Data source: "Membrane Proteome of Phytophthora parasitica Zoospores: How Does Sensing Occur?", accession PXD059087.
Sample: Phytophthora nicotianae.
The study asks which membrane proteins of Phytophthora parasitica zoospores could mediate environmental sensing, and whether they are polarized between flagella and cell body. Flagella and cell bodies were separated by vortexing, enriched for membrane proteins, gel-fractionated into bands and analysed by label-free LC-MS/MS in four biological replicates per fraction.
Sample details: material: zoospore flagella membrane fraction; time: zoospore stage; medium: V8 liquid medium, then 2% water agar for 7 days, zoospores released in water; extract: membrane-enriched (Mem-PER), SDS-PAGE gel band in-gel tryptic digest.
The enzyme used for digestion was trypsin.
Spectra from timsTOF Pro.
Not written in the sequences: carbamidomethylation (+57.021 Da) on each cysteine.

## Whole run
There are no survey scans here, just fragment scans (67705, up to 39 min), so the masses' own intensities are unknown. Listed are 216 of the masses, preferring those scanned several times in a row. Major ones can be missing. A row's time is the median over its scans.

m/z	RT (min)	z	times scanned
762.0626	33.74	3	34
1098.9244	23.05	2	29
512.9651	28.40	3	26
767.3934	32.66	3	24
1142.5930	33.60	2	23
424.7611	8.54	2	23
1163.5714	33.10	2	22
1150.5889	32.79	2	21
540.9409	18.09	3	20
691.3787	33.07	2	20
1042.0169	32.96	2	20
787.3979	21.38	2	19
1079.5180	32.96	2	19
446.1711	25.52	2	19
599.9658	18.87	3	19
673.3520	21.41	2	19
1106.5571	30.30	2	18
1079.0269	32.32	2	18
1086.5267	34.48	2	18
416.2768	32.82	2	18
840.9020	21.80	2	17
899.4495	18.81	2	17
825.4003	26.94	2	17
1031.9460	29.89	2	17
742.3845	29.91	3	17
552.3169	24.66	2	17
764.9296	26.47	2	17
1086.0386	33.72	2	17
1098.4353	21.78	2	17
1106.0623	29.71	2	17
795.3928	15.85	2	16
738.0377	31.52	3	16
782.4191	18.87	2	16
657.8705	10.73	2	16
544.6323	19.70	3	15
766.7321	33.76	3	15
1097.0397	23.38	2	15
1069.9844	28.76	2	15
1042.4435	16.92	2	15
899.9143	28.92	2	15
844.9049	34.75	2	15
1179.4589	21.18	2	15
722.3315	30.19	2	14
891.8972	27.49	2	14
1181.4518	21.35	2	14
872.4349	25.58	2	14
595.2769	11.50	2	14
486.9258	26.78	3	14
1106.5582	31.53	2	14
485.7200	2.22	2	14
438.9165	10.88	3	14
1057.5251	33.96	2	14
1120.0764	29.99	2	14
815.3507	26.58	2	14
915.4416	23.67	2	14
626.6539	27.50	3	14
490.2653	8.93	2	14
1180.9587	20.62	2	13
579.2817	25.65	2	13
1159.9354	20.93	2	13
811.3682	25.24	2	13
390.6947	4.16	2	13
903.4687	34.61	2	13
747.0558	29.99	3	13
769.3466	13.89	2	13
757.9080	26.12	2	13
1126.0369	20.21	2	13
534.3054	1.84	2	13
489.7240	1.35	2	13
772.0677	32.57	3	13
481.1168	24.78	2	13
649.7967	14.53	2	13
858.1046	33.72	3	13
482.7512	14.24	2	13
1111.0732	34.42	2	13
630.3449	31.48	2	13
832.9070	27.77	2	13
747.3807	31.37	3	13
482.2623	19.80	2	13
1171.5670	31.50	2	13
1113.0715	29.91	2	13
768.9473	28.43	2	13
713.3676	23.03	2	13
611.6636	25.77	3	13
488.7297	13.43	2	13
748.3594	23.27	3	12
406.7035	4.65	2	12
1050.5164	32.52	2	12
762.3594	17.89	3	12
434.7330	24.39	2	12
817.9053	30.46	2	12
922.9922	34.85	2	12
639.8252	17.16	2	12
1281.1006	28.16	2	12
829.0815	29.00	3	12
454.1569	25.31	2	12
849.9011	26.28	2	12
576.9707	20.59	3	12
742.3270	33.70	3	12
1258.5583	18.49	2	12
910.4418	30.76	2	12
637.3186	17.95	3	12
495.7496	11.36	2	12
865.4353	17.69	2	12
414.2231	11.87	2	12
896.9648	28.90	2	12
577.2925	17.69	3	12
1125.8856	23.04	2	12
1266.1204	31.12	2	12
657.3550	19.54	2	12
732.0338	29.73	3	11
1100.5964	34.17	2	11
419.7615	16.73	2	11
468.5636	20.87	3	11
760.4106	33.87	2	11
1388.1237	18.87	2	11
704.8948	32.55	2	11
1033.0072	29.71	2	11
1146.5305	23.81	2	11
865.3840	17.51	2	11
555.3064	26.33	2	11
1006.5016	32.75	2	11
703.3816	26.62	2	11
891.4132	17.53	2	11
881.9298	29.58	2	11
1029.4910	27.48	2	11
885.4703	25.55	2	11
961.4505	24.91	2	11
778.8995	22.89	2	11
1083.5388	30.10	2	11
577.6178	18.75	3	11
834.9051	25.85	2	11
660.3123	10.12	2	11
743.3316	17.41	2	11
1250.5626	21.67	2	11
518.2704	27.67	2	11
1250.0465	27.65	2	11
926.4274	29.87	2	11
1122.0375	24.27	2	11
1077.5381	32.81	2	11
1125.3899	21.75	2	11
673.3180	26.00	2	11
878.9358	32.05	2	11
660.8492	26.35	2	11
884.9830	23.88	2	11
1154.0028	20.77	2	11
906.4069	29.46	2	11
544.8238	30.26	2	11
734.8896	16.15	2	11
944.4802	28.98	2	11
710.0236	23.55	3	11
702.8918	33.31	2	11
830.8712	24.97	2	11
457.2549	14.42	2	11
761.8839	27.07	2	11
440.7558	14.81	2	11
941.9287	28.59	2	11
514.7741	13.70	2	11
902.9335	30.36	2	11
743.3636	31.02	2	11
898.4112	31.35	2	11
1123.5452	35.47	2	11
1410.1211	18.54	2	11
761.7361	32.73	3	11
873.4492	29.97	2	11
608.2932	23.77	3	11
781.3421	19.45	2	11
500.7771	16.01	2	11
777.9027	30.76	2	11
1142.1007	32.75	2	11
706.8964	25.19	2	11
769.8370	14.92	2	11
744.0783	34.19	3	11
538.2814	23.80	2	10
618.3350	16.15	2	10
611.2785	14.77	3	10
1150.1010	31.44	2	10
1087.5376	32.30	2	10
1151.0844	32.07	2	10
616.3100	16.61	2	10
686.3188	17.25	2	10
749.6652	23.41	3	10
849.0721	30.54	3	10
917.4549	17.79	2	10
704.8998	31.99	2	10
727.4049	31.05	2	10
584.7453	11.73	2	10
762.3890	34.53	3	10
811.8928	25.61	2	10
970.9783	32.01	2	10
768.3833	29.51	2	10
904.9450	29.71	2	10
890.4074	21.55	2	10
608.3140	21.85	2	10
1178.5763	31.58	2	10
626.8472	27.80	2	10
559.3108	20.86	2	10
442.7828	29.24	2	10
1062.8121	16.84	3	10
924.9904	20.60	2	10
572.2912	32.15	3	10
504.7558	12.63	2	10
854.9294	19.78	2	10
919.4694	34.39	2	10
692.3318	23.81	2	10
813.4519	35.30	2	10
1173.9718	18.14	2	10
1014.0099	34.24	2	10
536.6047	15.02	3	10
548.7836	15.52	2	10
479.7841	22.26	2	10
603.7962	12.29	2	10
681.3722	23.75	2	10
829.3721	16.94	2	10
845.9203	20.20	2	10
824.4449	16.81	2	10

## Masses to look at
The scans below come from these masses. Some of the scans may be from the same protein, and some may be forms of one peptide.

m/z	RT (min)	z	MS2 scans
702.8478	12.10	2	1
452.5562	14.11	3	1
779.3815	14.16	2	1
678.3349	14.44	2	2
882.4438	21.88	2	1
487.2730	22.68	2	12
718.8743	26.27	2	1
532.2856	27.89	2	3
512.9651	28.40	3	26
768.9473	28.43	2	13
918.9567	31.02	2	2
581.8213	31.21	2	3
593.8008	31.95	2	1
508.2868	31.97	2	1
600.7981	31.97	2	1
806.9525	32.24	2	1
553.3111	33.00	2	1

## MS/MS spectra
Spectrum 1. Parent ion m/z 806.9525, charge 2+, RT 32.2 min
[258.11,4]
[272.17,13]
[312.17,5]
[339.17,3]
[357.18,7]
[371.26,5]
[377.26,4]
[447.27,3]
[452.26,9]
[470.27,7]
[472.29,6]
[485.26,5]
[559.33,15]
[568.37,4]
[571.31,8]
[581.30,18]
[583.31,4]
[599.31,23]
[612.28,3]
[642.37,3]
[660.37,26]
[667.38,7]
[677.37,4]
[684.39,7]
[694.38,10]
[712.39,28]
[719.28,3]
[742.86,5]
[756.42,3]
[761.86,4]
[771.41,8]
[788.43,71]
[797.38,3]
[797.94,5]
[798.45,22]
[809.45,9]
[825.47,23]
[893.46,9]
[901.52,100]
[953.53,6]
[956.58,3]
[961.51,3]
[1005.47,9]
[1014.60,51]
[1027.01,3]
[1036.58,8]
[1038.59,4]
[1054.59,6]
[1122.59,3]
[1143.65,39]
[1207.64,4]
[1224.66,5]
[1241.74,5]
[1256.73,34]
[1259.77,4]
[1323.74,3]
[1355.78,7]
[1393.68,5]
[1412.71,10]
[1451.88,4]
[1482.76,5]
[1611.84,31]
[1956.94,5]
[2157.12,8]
Leading candidate: EQVLEIIQTSTVPR (almost certain)
From: PDZ domain-containing protein (L914_04065, W2NUZ8)
Fragment matches: 258.11 = b(2); 272.17 = y(2); 339.17 = b(3)-H2O; 357.18 = b(3); 452.26 = b(4)-H2O; 472.29 = y(4); 559.33 = y(5); 571.31 = a(5); 581.30 = b(5)-H2O; 599.31 = b(5); 660.37 = y(6); 684.39 = a(6); 694.38 = b(6)-H2O; 712.39 = b(6); 771.41 = y(7)-NH3; 788.43 = y(7); 797.94 = parent-H2O(2+); 798.45 = parent-NH3(2+); 825.47 = b(7); 901.52 = y(8); 953.53 = b(8); 1014.60 = y(9); 1036.58 = b(9)-H2O; 1054.59 = b(9); 1143.65 = y(10); 1224.66 = b(11)-H2O; 1256.73 = y(11); 1323.74 = b(12)-H2O; 1355.78 = y(12)

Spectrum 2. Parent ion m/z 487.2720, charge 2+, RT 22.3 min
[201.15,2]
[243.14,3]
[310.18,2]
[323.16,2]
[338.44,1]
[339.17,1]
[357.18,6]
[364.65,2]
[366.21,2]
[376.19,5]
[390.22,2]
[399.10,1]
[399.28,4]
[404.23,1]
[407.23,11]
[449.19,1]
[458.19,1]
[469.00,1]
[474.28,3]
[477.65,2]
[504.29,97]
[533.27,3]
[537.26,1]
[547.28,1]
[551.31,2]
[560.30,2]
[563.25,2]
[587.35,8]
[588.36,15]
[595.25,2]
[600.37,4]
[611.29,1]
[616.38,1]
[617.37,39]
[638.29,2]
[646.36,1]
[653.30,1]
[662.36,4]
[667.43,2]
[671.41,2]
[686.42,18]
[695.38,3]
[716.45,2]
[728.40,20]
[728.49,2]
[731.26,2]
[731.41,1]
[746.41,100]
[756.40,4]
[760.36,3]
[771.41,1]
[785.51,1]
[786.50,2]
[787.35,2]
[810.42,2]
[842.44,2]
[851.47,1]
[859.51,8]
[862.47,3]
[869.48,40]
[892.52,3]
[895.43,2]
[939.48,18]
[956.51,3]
Leading candidate: NLEIPPYK (almost certain)
From: Cytochrome b-c1 complex subunit Rieske, mitochondrial (AM587_10011233, W2M1B7)
Fragment matches: 243.14 = internal LE; 310.18 = y(2); 339.17 = b(3)-H2O; 357.18 = b(3); 407.23 = y(3); 504.29 = y(4); 617.37 = y(5); 646.36 = b(6)-H2O; 728.40 = y(6)-H2O; 746.41 = y(6); 810.42 = b(7)-NH3; 859.51 = y(7)

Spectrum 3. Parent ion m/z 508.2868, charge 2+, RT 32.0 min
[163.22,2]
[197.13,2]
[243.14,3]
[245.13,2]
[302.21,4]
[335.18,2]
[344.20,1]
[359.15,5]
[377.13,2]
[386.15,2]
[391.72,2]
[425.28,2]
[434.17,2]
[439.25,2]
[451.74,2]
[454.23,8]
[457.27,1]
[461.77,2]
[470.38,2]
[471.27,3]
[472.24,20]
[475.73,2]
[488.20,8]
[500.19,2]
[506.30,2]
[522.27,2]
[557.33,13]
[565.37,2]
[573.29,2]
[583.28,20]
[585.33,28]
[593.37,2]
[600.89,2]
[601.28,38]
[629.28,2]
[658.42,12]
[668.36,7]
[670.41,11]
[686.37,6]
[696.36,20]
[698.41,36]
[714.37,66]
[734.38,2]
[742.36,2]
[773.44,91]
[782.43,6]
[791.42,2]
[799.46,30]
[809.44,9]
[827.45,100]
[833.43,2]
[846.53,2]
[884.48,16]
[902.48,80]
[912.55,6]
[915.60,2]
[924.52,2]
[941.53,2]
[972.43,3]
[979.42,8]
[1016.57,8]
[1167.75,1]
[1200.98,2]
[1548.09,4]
Leading candidate: IEDDKILLG (highly likely)
From: Cytochrome b-c1 complex subunit Rieske, mitochondrial (AM587_10011233, W2M1B7)
Fragment matches: 243.14 = b(2); 302.21 = y(3); 359.15 = internal DDK; 451.74 = y(8)(2+); 461.77 = b(8)-H2O(2+); 472.24 = internal DDKI; 488.20 = internal EDDK; 583.28 = b(5)-H2O; 601.28 = b(5); 658.42 = y(6); 686.37 = a(6); 696.36 = b(6)-H2O; 714.37 = b(6); 773.44 = y(7); 799.46 = a(7); 809.44 = b(7)-H2O; 827.45 = b(7); 884.48 = y(8)-H2O; 902.48 = y(8)

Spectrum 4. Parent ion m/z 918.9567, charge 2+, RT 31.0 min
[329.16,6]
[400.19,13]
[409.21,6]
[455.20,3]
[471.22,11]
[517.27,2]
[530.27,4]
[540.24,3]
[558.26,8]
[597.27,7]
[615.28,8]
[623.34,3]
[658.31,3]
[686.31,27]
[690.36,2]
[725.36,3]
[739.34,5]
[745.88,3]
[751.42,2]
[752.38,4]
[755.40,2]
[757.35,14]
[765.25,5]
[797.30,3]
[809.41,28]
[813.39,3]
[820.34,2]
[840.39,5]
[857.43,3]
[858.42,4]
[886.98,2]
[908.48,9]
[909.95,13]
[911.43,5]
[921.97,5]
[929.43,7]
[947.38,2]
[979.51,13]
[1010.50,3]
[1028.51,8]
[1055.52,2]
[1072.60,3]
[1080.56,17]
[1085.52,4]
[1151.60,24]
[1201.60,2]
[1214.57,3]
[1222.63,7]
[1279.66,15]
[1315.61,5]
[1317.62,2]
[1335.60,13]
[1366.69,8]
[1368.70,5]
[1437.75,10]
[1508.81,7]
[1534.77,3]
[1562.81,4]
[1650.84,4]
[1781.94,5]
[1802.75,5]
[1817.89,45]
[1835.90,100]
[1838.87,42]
Leading candidate: ADAAAASGAATAVGETIFDK (almost certain)
From: 14 kDa zinc-binding protein (AM587_10011100, W2M2E2)
Fragment matches: 400.19 = b(5); 409.21 = y(3); 471.22 = b(6); 540.24 = b(7)-H2O; 558.26 = b(7); 597.27 = b(8)-H2O; 615.28 = b(8); 623.34 = y(5); 686.31 = b(9); 739.34 = b(10)-H2O; 745.88 = y(16)-H2O(2+); 752.38 = y(6); 757.35 = b(10); 809.41 = y(7); 840.39 = b(11)-H2O; 908.48 = y(8); 909.95 = parent-H2O(2+); 911.43 = b(12)-H2O; 929.43 = b(12); 979.51 = y(9); 1010.50 = b(13)-H2O; 1028.51 = b(13); 1080.56 = y(10); 1085.52 = b(14); 1151.60 = y(11); 1214.57 = b(15); 1222.63 = y(12); 1279.66 = y(13); 1315.61 = b(16); 1366.69 = y(14); 1437.75 = y(15); 1650.84 = y(18)

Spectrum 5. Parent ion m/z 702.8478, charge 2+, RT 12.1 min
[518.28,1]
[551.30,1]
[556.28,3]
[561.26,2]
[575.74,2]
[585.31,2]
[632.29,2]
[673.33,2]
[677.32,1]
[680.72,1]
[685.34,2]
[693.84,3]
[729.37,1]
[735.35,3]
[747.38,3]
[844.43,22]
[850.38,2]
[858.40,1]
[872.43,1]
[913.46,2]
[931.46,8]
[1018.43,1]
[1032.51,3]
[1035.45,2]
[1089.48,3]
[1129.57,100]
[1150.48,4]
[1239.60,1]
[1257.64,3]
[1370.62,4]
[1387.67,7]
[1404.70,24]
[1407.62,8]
Leading candidate: FQPTSPGGVSNASR (highly likely)
From: Hook domain-containing protein (AM587_10007740, A0A0W8CD34)
Fragment matches: 556.28 = y(12)-H2O(2+); 561.26 = b(5); 673.33 = y(7)-NH3; 693.84 = parent-H2O(2+); 729.37 = y(8)-H2O; 747.38 = y(8); 844.43 = y(9); 913.46 = y(10)-H2O; 931.46 = y(10); 1032.51 = y(11); 1129.57 = y(12); 1239.60 = y(13)-H2O

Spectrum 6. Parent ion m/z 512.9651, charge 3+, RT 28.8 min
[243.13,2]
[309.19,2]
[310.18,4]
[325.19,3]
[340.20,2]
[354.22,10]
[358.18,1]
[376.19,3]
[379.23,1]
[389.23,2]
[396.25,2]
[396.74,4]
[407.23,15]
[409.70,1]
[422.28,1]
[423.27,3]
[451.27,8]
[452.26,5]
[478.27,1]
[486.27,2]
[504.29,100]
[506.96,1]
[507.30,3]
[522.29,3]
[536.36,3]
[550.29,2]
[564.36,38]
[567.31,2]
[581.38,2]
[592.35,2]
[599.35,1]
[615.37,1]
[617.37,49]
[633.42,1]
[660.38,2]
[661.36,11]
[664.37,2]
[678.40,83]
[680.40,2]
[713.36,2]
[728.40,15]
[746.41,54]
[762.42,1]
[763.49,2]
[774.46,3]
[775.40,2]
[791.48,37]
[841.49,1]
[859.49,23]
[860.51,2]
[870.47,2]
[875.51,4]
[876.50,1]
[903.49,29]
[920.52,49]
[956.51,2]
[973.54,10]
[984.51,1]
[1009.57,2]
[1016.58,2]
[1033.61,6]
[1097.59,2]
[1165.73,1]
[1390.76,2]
Against scan 2, the neutral mass is about 563.34 Da heavier. Shared peaks include scan 2's y(2), y(3), y(4), y(5), y(6) and y(7). Shifted by that mass: that scan's b(3) to 920.52 (b(9) here).
Leading candidate: KGPAPLNLEIPPYK (almost certain)
From: Cytochrome b-c1 complex subunit Rieske, mitochondrial (AM587_10011233, W2M1B7)
Fragment matches: 243.13 = internal LE; 309.19 = y(5)(2+); 310.18 = y(2); 325.19 = internal PLN; 354.22 = b(4); 358.18 = internal PPY; 396.25 = b(8)(2+); 407.23 = y(3); 423.27 = a(5); 451.27 = b(5); 452.26 = b(9)-NH3(2+); 478.27 = y(8)-H2O(2+); 504.29 = y(4); 506.96 = parent-H2O(3+); 507.30 = parent-NH3(3+); 536.36 = a(6); 564.36 = b(6); 592.35 = y(10)(2+); 617.37 = y(5); 660.38 = b(7)-H2O; 661.36 = b(7)-NH3; 678.40 = b(7); 680.40 = internal PLNLEI; 728.40 = y(6)-H2O; 746.41 = y(6); 763.49 = a(8); 774.46 = b(8)-NH3; 791.48 = b(8); 841.49 = y(7)-H2O; 859.49 = y(7); 903.49 = b(9)-NH3; 920.52 = b(9); 956.51 = y(8)-NH3; 973.54 = y(8); 1016.58 = b(10)-NH3; 1033.61 = b(10); 1390.76 = b(13)

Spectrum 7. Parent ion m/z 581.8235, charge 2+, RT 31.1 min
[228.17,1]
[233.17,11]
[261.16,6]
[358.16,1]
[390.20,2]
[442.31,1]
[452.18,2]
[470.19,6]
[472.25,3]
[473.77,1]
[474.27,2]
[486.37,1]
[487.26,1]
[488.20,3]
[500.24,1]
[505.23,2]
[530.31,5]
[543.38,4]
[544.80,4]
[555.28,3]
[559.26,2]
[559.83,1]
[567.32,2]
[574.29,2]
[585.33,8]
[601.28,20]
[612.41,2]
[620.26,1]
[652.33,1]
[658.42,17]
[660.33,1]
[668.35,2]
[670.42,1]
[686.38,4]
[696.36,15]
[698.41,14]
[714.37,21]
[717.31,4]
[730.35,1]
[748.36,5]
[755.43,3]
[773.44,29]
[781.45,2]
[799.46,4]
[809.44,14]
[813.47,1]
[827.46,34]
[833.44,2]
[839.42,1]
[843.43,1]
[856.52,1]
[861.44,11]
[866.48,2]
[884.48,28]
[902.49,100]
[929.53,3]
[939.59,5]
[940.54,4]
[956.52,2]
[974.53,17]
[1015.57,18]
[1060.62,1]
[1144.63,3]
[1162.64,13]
Compared with scan 3, the neutral mass is about 147.07 Da heavier. Shared peaks include scan 3's y(6), y(7) and y(8). Moved by the same mass: scan 3's b(2) to 390.20 (b(3) here), b(5) to 748.36 (b(6) here), b(6) to 861.44 (b(7) here), b(7) to 974.53 (b(8) here).
Leading candidate: FIEDDKILLG (almost certain)
From: Cytochrome b-c1 complex subunit Rieske, mitochondrial (AM587_10011233, W2M1B7)
Fragment matches: 233.17 = a(2); 261.16 = b(2); 390.20 = b(3); 488.20 = internal EDDK; 505.23 = b(4); 543.38 = y(5); 620.26 = b(5); 658.42 = y(6); 730.35 = b(6)-H2O; 748.36 = b(6); 755.43 = y(7)-H2O; 773.44 = y(7); 833.44 = a(7); 843.43 = b(7)-H2O; 861.44 = b(7); 884.48 = y(8)-H2O; 902.49 = y(8); 956.52 = b(8)-H2O; 974.53 = b(8); 1015.57 = y(9); 1162.64 = parent

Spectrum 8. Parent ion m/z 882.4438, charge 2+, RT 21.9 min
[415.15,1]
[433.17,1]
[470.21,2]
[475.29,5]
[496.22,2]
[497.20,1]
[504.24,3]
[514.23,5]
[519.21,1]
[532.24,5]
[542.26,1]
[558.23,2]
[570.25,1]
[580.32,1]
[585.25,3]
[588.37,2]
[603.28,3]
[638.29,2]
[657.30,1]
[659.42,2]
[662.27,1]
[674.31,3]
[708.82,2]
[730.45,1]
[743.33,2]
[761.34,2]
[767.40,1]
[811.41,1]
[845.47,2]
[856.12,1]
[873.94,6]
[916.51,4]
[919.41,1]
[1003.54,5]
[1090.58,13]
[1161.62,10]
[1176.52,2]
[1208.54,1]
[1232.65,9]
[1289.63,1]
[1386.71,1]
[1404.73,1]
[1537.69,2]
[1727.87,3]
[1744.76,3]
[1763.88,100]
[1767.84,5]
Leading candidate: SGSNSVAASSADAALSLQK (almost certain)
From: Uncharacterized protein (AM588_10005828, A0A0W8D7R6)
Fragment matches: 415.15 = b(5)-H2O; 433.17 = b(5); 475.29 = y(4); 532.24 = b(6); 588.37 = y(5); 603.28 = b(7); 674.31 = b(8); 730.45 = y(7); 743.33 = b(9)-H2O; 761.34 = b(9); 845.47 = y(8); 916.51 = y(9); 919.41 = b(11); 1003.54 = y(10); 1090.58 = y(11); 1161.62 = y(12); 1176.52 = b(14); 1232.65 = y(13); 1763.88 = parent

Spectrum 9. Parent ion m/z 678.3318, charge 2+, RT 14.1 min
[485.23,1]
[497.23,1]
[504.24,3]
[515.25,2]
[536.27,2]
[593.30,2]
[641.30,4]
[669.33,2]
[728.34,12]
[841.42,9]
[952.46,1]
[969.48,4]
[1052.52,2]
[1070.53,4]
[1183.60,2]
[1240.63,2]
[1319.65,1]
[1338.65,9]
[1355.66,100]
Leading candidate: DGLTQLSHAEER (almost certain)
From: 14 kDa zinc-binding protein (AM587_10011100, W2M2E2)
Fragment matches: 497.23 = b(5)-H2O; 504.24 = y(4); 515.25 = b(5); 641.30 = y(5); 669.33 = parent-H2O(2+); 728.34 = y(6); 841.42 = y(7); 952.46 = y(8)-NH3; 969.48 = y(8); 1052.52 = b(10); 1070.53 = y(9); 1183.60 = y(10); 1240.63 = y(11); 1355.66 = parent

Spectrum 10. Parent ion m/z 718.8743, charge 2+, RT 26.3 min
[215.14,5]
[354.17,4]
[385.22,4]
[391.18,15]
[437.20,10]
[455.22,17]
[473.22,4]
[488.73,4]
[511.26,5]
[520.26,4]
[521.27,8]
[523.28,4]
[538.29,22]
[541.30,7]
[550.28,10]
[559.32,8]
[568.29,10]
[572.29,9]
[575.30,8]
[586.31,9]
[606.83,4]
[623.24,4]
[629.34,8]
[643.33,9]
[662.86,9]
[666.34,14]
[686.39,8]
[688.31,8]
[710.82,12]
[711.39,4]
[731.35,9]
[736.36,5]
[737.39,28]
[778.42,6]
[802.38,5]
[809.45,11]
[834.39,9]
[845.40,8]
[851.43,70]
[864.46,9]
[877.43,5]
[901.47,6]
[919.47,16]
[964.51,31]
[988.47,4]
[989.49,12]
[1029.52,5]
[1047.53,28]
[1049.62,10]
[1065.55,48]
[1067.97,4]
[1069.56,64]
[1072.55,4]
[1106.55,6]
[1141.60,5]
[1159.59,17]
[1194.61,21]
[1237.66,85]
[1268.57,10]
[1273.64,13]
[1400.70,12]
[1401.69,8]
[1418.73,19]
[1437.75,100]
Leading candidate: ELETLNAQYLDK (almost certain)
From: Hook domain-containing protein (AM587_10007740, A0A0W8CD34)
Fragment matches: 215.14 = a(2); 354.17 = b(3)-H2O; 455.22 = b(4)-H2O; 473.22 = b(4); 538.29 = y(4); 568.29 = b(5)-H2O; 586.31 = b(5); 666.34 = y(5); 737.39 = y(6); 834.39 = y(7)-NH3; 851.43 = y(7); 964.51 = y(8); 1047.53 = y(9)-H2O; 1065.55 = y(9); 1194.61 = y(10)

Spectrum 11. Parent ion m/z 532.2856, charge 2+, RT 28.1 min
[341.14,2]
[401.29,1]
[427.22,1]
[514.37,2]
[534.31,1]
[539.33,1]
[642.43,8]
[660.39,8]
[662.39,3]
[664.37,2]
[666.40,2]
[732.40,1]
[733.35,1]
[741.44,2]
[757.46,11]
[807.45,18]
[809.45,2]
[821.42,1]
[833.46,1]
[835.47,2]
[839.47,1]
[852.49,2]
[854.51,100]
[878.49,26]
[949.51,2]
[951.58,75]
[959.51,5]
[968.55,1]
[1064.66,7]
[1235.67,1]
Leading candidate: NAAFQPFLR (more likely than not)
From: Uncharacterized protein (AM588_10005828, A0A0W8D7R6), if the peptide is right
Fragment matches: 660.39 = y(5); 807.45 = y(6); 878.49 = y(7); 949.51 = y(8)
Apparently also in the isolation window: LPPDQILLR/2 at m/z 532.83, with 514.37 = y(4); 664.37 = b(6); 757.46 = y(6); 854.51 = y(7)

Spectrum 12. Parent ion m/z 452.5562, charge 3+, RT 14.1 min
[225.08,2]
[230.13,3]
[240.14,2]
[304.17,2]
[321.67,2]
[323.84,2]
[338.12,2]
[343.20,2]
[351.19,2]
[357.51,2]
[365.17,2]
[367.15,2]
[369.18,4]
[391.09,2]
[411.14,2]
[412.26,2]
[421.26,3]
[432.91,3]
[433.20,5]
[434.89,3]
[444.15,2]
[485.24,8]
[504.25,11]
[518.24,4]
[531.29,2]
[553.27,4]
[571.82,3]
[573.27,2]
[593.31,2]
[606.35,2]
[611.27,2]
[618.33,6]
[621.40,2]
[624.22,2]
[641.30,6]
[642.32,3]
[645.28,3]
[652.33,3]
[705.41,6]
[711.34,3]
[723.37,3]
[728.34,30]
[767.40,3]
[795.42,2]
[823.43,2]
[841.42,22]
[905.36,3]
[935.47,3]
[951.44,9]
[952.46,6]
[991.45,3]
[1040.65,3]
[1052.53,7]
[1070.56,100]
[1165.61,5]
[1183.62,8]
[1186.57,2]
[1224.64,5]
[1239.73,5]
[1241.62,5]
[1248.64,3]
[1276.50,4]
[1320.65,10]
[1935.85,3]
Same neutral mass as scan 9, at another charge and at about the same time. Shared peaks include that scan's y(4), y(5), y(6), y(7) and y(10).
Leading candidate: DGLTQLSHAEER (almost certain)
From: 14 kDa zinc-binding protein (AM587_10011100, W2M2E2)
Fragment matches: 304.17 = y(2); 343.20 = internal LTQ; 357.51 = y(9)(3+); 369.18 = b(4)-H2O; 433.20 = y(3); 485.24 = y(8)(2+); 504.25 = y(4); 518.24 = b(10)-NH3(2+); 641.30 = y(5); 728.34 = y(6); 841.42 = y(7); 952.46 = y(8)-NH3; 1052.53 = y(9)-H2O; 1165.61 = y(10)-H2O; 1183.62 = y(10)

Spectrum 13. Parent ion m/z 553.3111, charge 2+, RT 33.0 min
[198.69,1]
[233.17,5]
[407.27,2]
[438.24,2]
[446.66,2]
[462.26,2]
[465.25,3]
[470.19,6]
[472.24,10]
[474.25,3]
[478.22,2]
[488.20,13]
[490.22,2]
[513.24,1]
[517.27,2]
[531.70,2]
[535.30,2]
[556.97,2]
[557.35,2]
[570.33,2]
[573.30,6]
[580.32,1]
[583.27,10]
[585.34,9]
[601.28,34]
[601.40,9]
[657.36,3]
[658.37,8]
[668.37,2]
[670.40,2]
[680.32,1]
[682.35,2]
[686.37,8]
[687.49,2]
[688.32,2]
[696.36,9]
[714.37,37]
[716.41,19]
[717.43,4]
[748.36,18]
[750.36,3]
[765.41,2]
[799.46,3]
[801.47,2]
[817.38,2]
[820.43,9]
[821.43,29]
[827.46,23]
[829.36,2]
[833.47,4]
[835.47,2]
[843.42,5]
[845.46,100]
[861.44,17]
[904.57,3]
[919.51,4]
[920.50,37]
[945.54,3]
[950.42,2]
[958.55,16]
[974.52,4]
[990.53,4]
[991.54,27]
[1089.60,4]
Relative to scan 7, the neutral mass is about 57.02 Da lighter. Recurring here: that scan's b(6), b(7) and b(8). Shifted by that mass: scan 7's y(6) to 601.40 (y(5) here), y(7) to 716.41 (y(6) here), y(8) to 845.46 (y(7) here), y(9) to 958.55 (y(8) here).
Leading candidate: FIEDDKILL (almost certain)
From: Cytochrome b-c1 complex subunit Rieske, mitochondrial (AM587_10011233, W2M1B7)
Fragment matches: 233.17 = a(2); 472.24 = internal DDKI; 488.20 = internal EDDK; 601.40 = y(5); 716.41 = y(6); 748.36 = b(6); 827.46 = y(7)-H2O; 843.42 = b(7)-H2O; 845.46 = y(7); 861.44 = b(7); 958.55 = y(8); 974.52 = b(8)

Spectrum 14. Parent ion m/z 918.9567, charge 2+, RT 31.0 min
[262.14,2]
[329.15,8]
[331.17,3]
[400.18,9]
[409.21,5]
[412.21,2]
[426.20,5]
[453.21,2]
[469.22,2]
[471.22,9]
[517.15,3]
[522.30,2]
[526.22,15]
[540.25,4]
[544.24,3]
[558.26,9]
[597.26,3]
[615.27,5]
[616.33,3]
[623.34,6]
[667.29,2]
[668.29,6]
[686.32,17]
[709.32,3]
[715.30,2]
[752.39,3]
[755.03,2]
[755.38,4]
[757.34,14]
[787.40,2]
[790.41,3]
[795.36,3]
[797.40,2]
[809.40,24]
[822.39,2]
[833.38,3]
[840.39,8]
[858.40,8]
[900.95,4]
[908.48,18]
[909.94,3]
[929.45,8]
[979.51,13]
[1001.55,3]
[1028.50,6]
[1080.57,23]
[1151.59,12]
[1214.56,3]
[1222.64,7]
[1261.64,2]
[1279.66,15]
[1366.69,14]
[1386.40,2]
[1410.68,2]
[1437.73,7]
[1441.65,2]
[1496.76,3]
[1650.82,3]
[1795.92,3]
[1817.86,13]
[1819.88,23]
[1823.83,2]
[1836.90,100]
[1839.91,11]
Same precursor as scan 4 and at about the same time. The peaks in common include that scan's y(9), y(10), y(11), y(12), y(13), y(14), y(15) and y(18).
Leading candidate: ADAAAASGAATAVGETIFDK (almost certain)
From: 14 kDa zinc-binding protein (AM587_10011100, W2M2E2)
Fragment matches: 262.14 = y(2); 329.15 = b(4); 400.18 = b(5); 409.21 = y(3); 453.21 = b(6)-H2O; 471.22 = b(6); 522.30 = y(4); 540.25 = b(7)-H2O; 558.26 = b(7); 597.26 = b(8)-H2O; 615.27 = b(8); 623.34 = y(5); 668.29 = b(9)-H2O; 686.32 = b(9); 752.39 = y(6); 757.34 = b(10); 790.41 = y(17)(2+); 809.40 = y(7); 840.39 = b(11)-H2O; 858.40 = b(11); 908.48 = y(8); 909.94 = parent-H2O(2+); 929.45 = b(12); 979.51 = y(9); 1028.50 = b(13); 1080.57 = y(10); 1151.59 = y(11); 1214.56 = b(15); 1222.64 = y(12); 1261.64 = y(13)-H2O; 1279.66 = y(13); 1366.69 = y(14); 1410.68 = b(17)-H2O; 1437.73 = y(15); 1650.82 = y(18); 1836.90 = parent

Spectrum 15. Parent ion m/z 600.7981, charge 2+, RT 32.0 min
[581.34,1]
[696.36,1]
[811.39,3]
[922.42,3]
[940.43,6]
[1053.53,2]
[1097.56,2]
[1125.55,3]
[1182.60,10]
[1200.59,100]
Leading candidate: FIEDDKILLG with a calcium ion in place of two protons (+37.947 Da); the site is not settled (about even)
From: Cytochrome b-c1 complex subunit Rieske, mitochondrial (AM587_10011233, W2M1B7), if the peptide is right
Fragment matches: 696.36 = y(6); 811.39 = y(7); 922.42 = y(8)-H2O; 940.43 = y(8); 1053.53 = y(9); 1097.56 = a(9); 1125.55 = b(9); 1200.59 = parent

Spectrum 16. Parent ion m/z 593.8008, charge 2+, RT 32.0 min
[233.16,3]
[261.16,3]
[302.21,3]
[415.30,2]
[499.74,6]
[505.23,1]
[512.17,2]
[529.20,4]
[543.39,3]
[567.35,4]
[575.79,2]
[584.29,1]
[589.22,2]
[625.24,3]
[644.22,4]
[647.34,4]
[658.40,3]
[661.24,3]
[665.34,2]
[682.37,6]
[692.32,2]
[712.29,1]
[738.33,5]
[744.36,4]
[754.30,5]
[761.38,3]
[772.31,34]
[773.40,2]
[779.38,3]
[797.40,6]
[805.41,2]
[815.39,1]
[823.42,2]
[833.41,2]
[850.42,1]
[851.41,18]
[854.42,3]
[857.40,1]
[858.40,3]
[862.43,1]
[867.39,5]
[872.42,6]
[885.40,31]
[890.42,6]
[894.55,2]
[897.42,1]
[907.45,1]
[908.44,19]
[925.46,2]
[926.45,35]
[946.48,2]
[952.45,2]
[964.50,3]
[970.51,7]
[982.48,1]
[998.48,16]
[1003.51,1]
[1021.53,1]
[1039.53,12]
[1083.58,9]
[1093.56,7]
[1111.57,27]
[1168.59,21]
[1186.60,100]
Leading candidate: not identified

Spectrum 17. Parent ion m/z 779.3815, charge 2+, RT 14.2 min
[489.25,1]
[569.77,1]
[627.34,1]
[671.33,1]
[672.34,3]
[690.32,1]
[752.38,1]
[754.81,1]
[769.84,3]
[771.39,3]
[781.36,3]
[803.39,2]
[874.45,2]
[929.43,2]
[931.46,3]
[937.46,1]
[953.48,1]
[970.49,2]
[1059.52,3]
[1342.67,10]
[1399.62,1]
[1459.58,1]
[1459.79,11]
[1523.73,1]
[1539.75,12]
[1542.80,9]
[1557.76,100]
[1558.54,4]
Leading candidate: QSPSVQGALNSQADR (highly likely)
From: Uncharacterized protein (AM588_10005828, A0A0W8D7R6)
Fragment matches: 489.25 = y(4); 690.32 = y(6); 803.39 = y(7); 874.45 = y(8); 931.46 = y(9); 1059.52 = y(10); 1342.67 = y(13); 1557.76 = parent

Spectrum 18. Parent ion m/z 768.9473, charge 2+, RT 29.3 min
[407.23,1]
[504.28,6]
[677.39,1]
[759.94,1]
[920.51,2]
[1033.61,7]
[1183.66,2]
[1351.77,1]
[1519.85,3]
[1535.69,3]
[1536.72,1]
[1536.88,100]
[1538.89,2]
The same neutral mass as scan 6, at another charge. Shared peaks include that scan's b(9), b(10), y(3) and y(4).
Leading candidate: KGPAPLNLEIPPYK (highly likely)
From: Cytochrome b-c1 complex subunit Rieske, mitochondrial (AM587_10011233, W2M1B7)
Fragment matches: 407.23 = y(3); 504.28 = y(4); 759.94 = parent-H2O(2+); 920.51 = b(9); 1033.61 = b(10); 1183.66 = y(10); 1351.77 = y(12); 1536.88 = parent

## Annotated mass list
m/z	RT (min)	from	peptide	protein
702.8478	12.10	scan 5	FQPTSPGGVSNASR	Hook domain-containing protein (A0A0W8CD34)
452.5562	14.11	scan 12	DGLTQLSHAEER	14 kDa zinc-binding protein (W2M2E2)
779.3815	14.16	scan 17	QSPSVQGALNSQADR	Uncharacterized protein (A0A0W8D7R6)
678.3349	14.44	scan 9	DGLTQLSHAEER	14 kDa zinc-binding protein (W2M2E2)
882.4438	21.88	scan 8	SGSNSVAASSADAALSLQK	Uncharacterized protein (A0A0W8D7R6)
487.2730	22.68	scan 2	NLEIPPYK	Cytochrome b-c1 complex subunit Rieske, mitochondrial (W2M1B7)
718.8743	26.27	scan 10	ELETLNAQYLDK	Hook domain-containing protein (A0A0W8CD34)
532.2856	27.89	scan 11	NAAFQPFLR (uncertain)	Uncharacterized protein (A0A0W8D7R6), if the peptide is right
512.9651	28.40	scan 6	KGPAPLNLEIPPYK	Cytochrome b-c1 complex subunit Rieske, mitochondrial (W2M1B7)
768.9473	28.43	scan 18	KGPAPLNLEIPPYK	Cytochrome b-c1 complex subunit Rieske, mitochondrial (W2M1B7)
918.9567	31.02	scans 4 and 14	ADAAAASGAATAVGETIFDK	14 kDa zinc-binding protein (W2M2E2)
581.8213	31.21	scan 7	FIEDDKILLG	Cytochrome b-c1 complex subunit Rieske, mitochondrial (W2M1B7)
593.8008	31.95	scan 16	not assigned	-
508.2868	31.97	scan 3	IEDDKILLG	Cytochrome b-c1 complex subunit Rieske, mitochondrial (W2M1B7)
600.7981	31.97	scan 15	FIEDDKILLG and a calcium ion in place of two protons (+37.947 Da), position not fixed by the fragments (only a guess)	Cytochrome b-c1 complex subunit Rieske, mitochondrial (W2M1B7), if the peptide is right
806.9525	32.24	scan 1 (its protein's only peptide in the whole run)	EQVLEIIQTSTVPR	PDZ domain-containing protein (W2NUZ8) (rests on one peptide)
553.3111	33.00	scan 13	FIEDDKILL	Cytochrome b-c1 complex subunit Rieske, mitochondrial (W2M1B7)

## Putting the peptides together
- Scans 2, 3, 6, 7, 13 and 18: 5 peptides of Cytochrome b-c1 complex subunit Rieske, mitochondrial (AM587_10011233, W2M1B7). These scans cover residues 192-215 of its 215 residues. Scan 15 may belong here too.
- Scans 4, 9, 12 and 14: 2 peptides of 14 kDa zinc-binding protein (AM587_10011100, W2M2E2). These scans cover residues 37-56 and 95-106 of its 163 residues.
- Scans 5 and 10: 2 peptides of Hook domain-containing protein (AM587_10007740, A0A0W8CD34). These scans cover residues 155-168 and 356-367 of its 802 residues.
- Scans 8 and 17: 2 peptides of Uncharacterized protein (AM588_10005828, A0A0W8D7R6). These scans cover residues 181-199 and 331-345 of its 737 residues. Scan 11 may belong here too.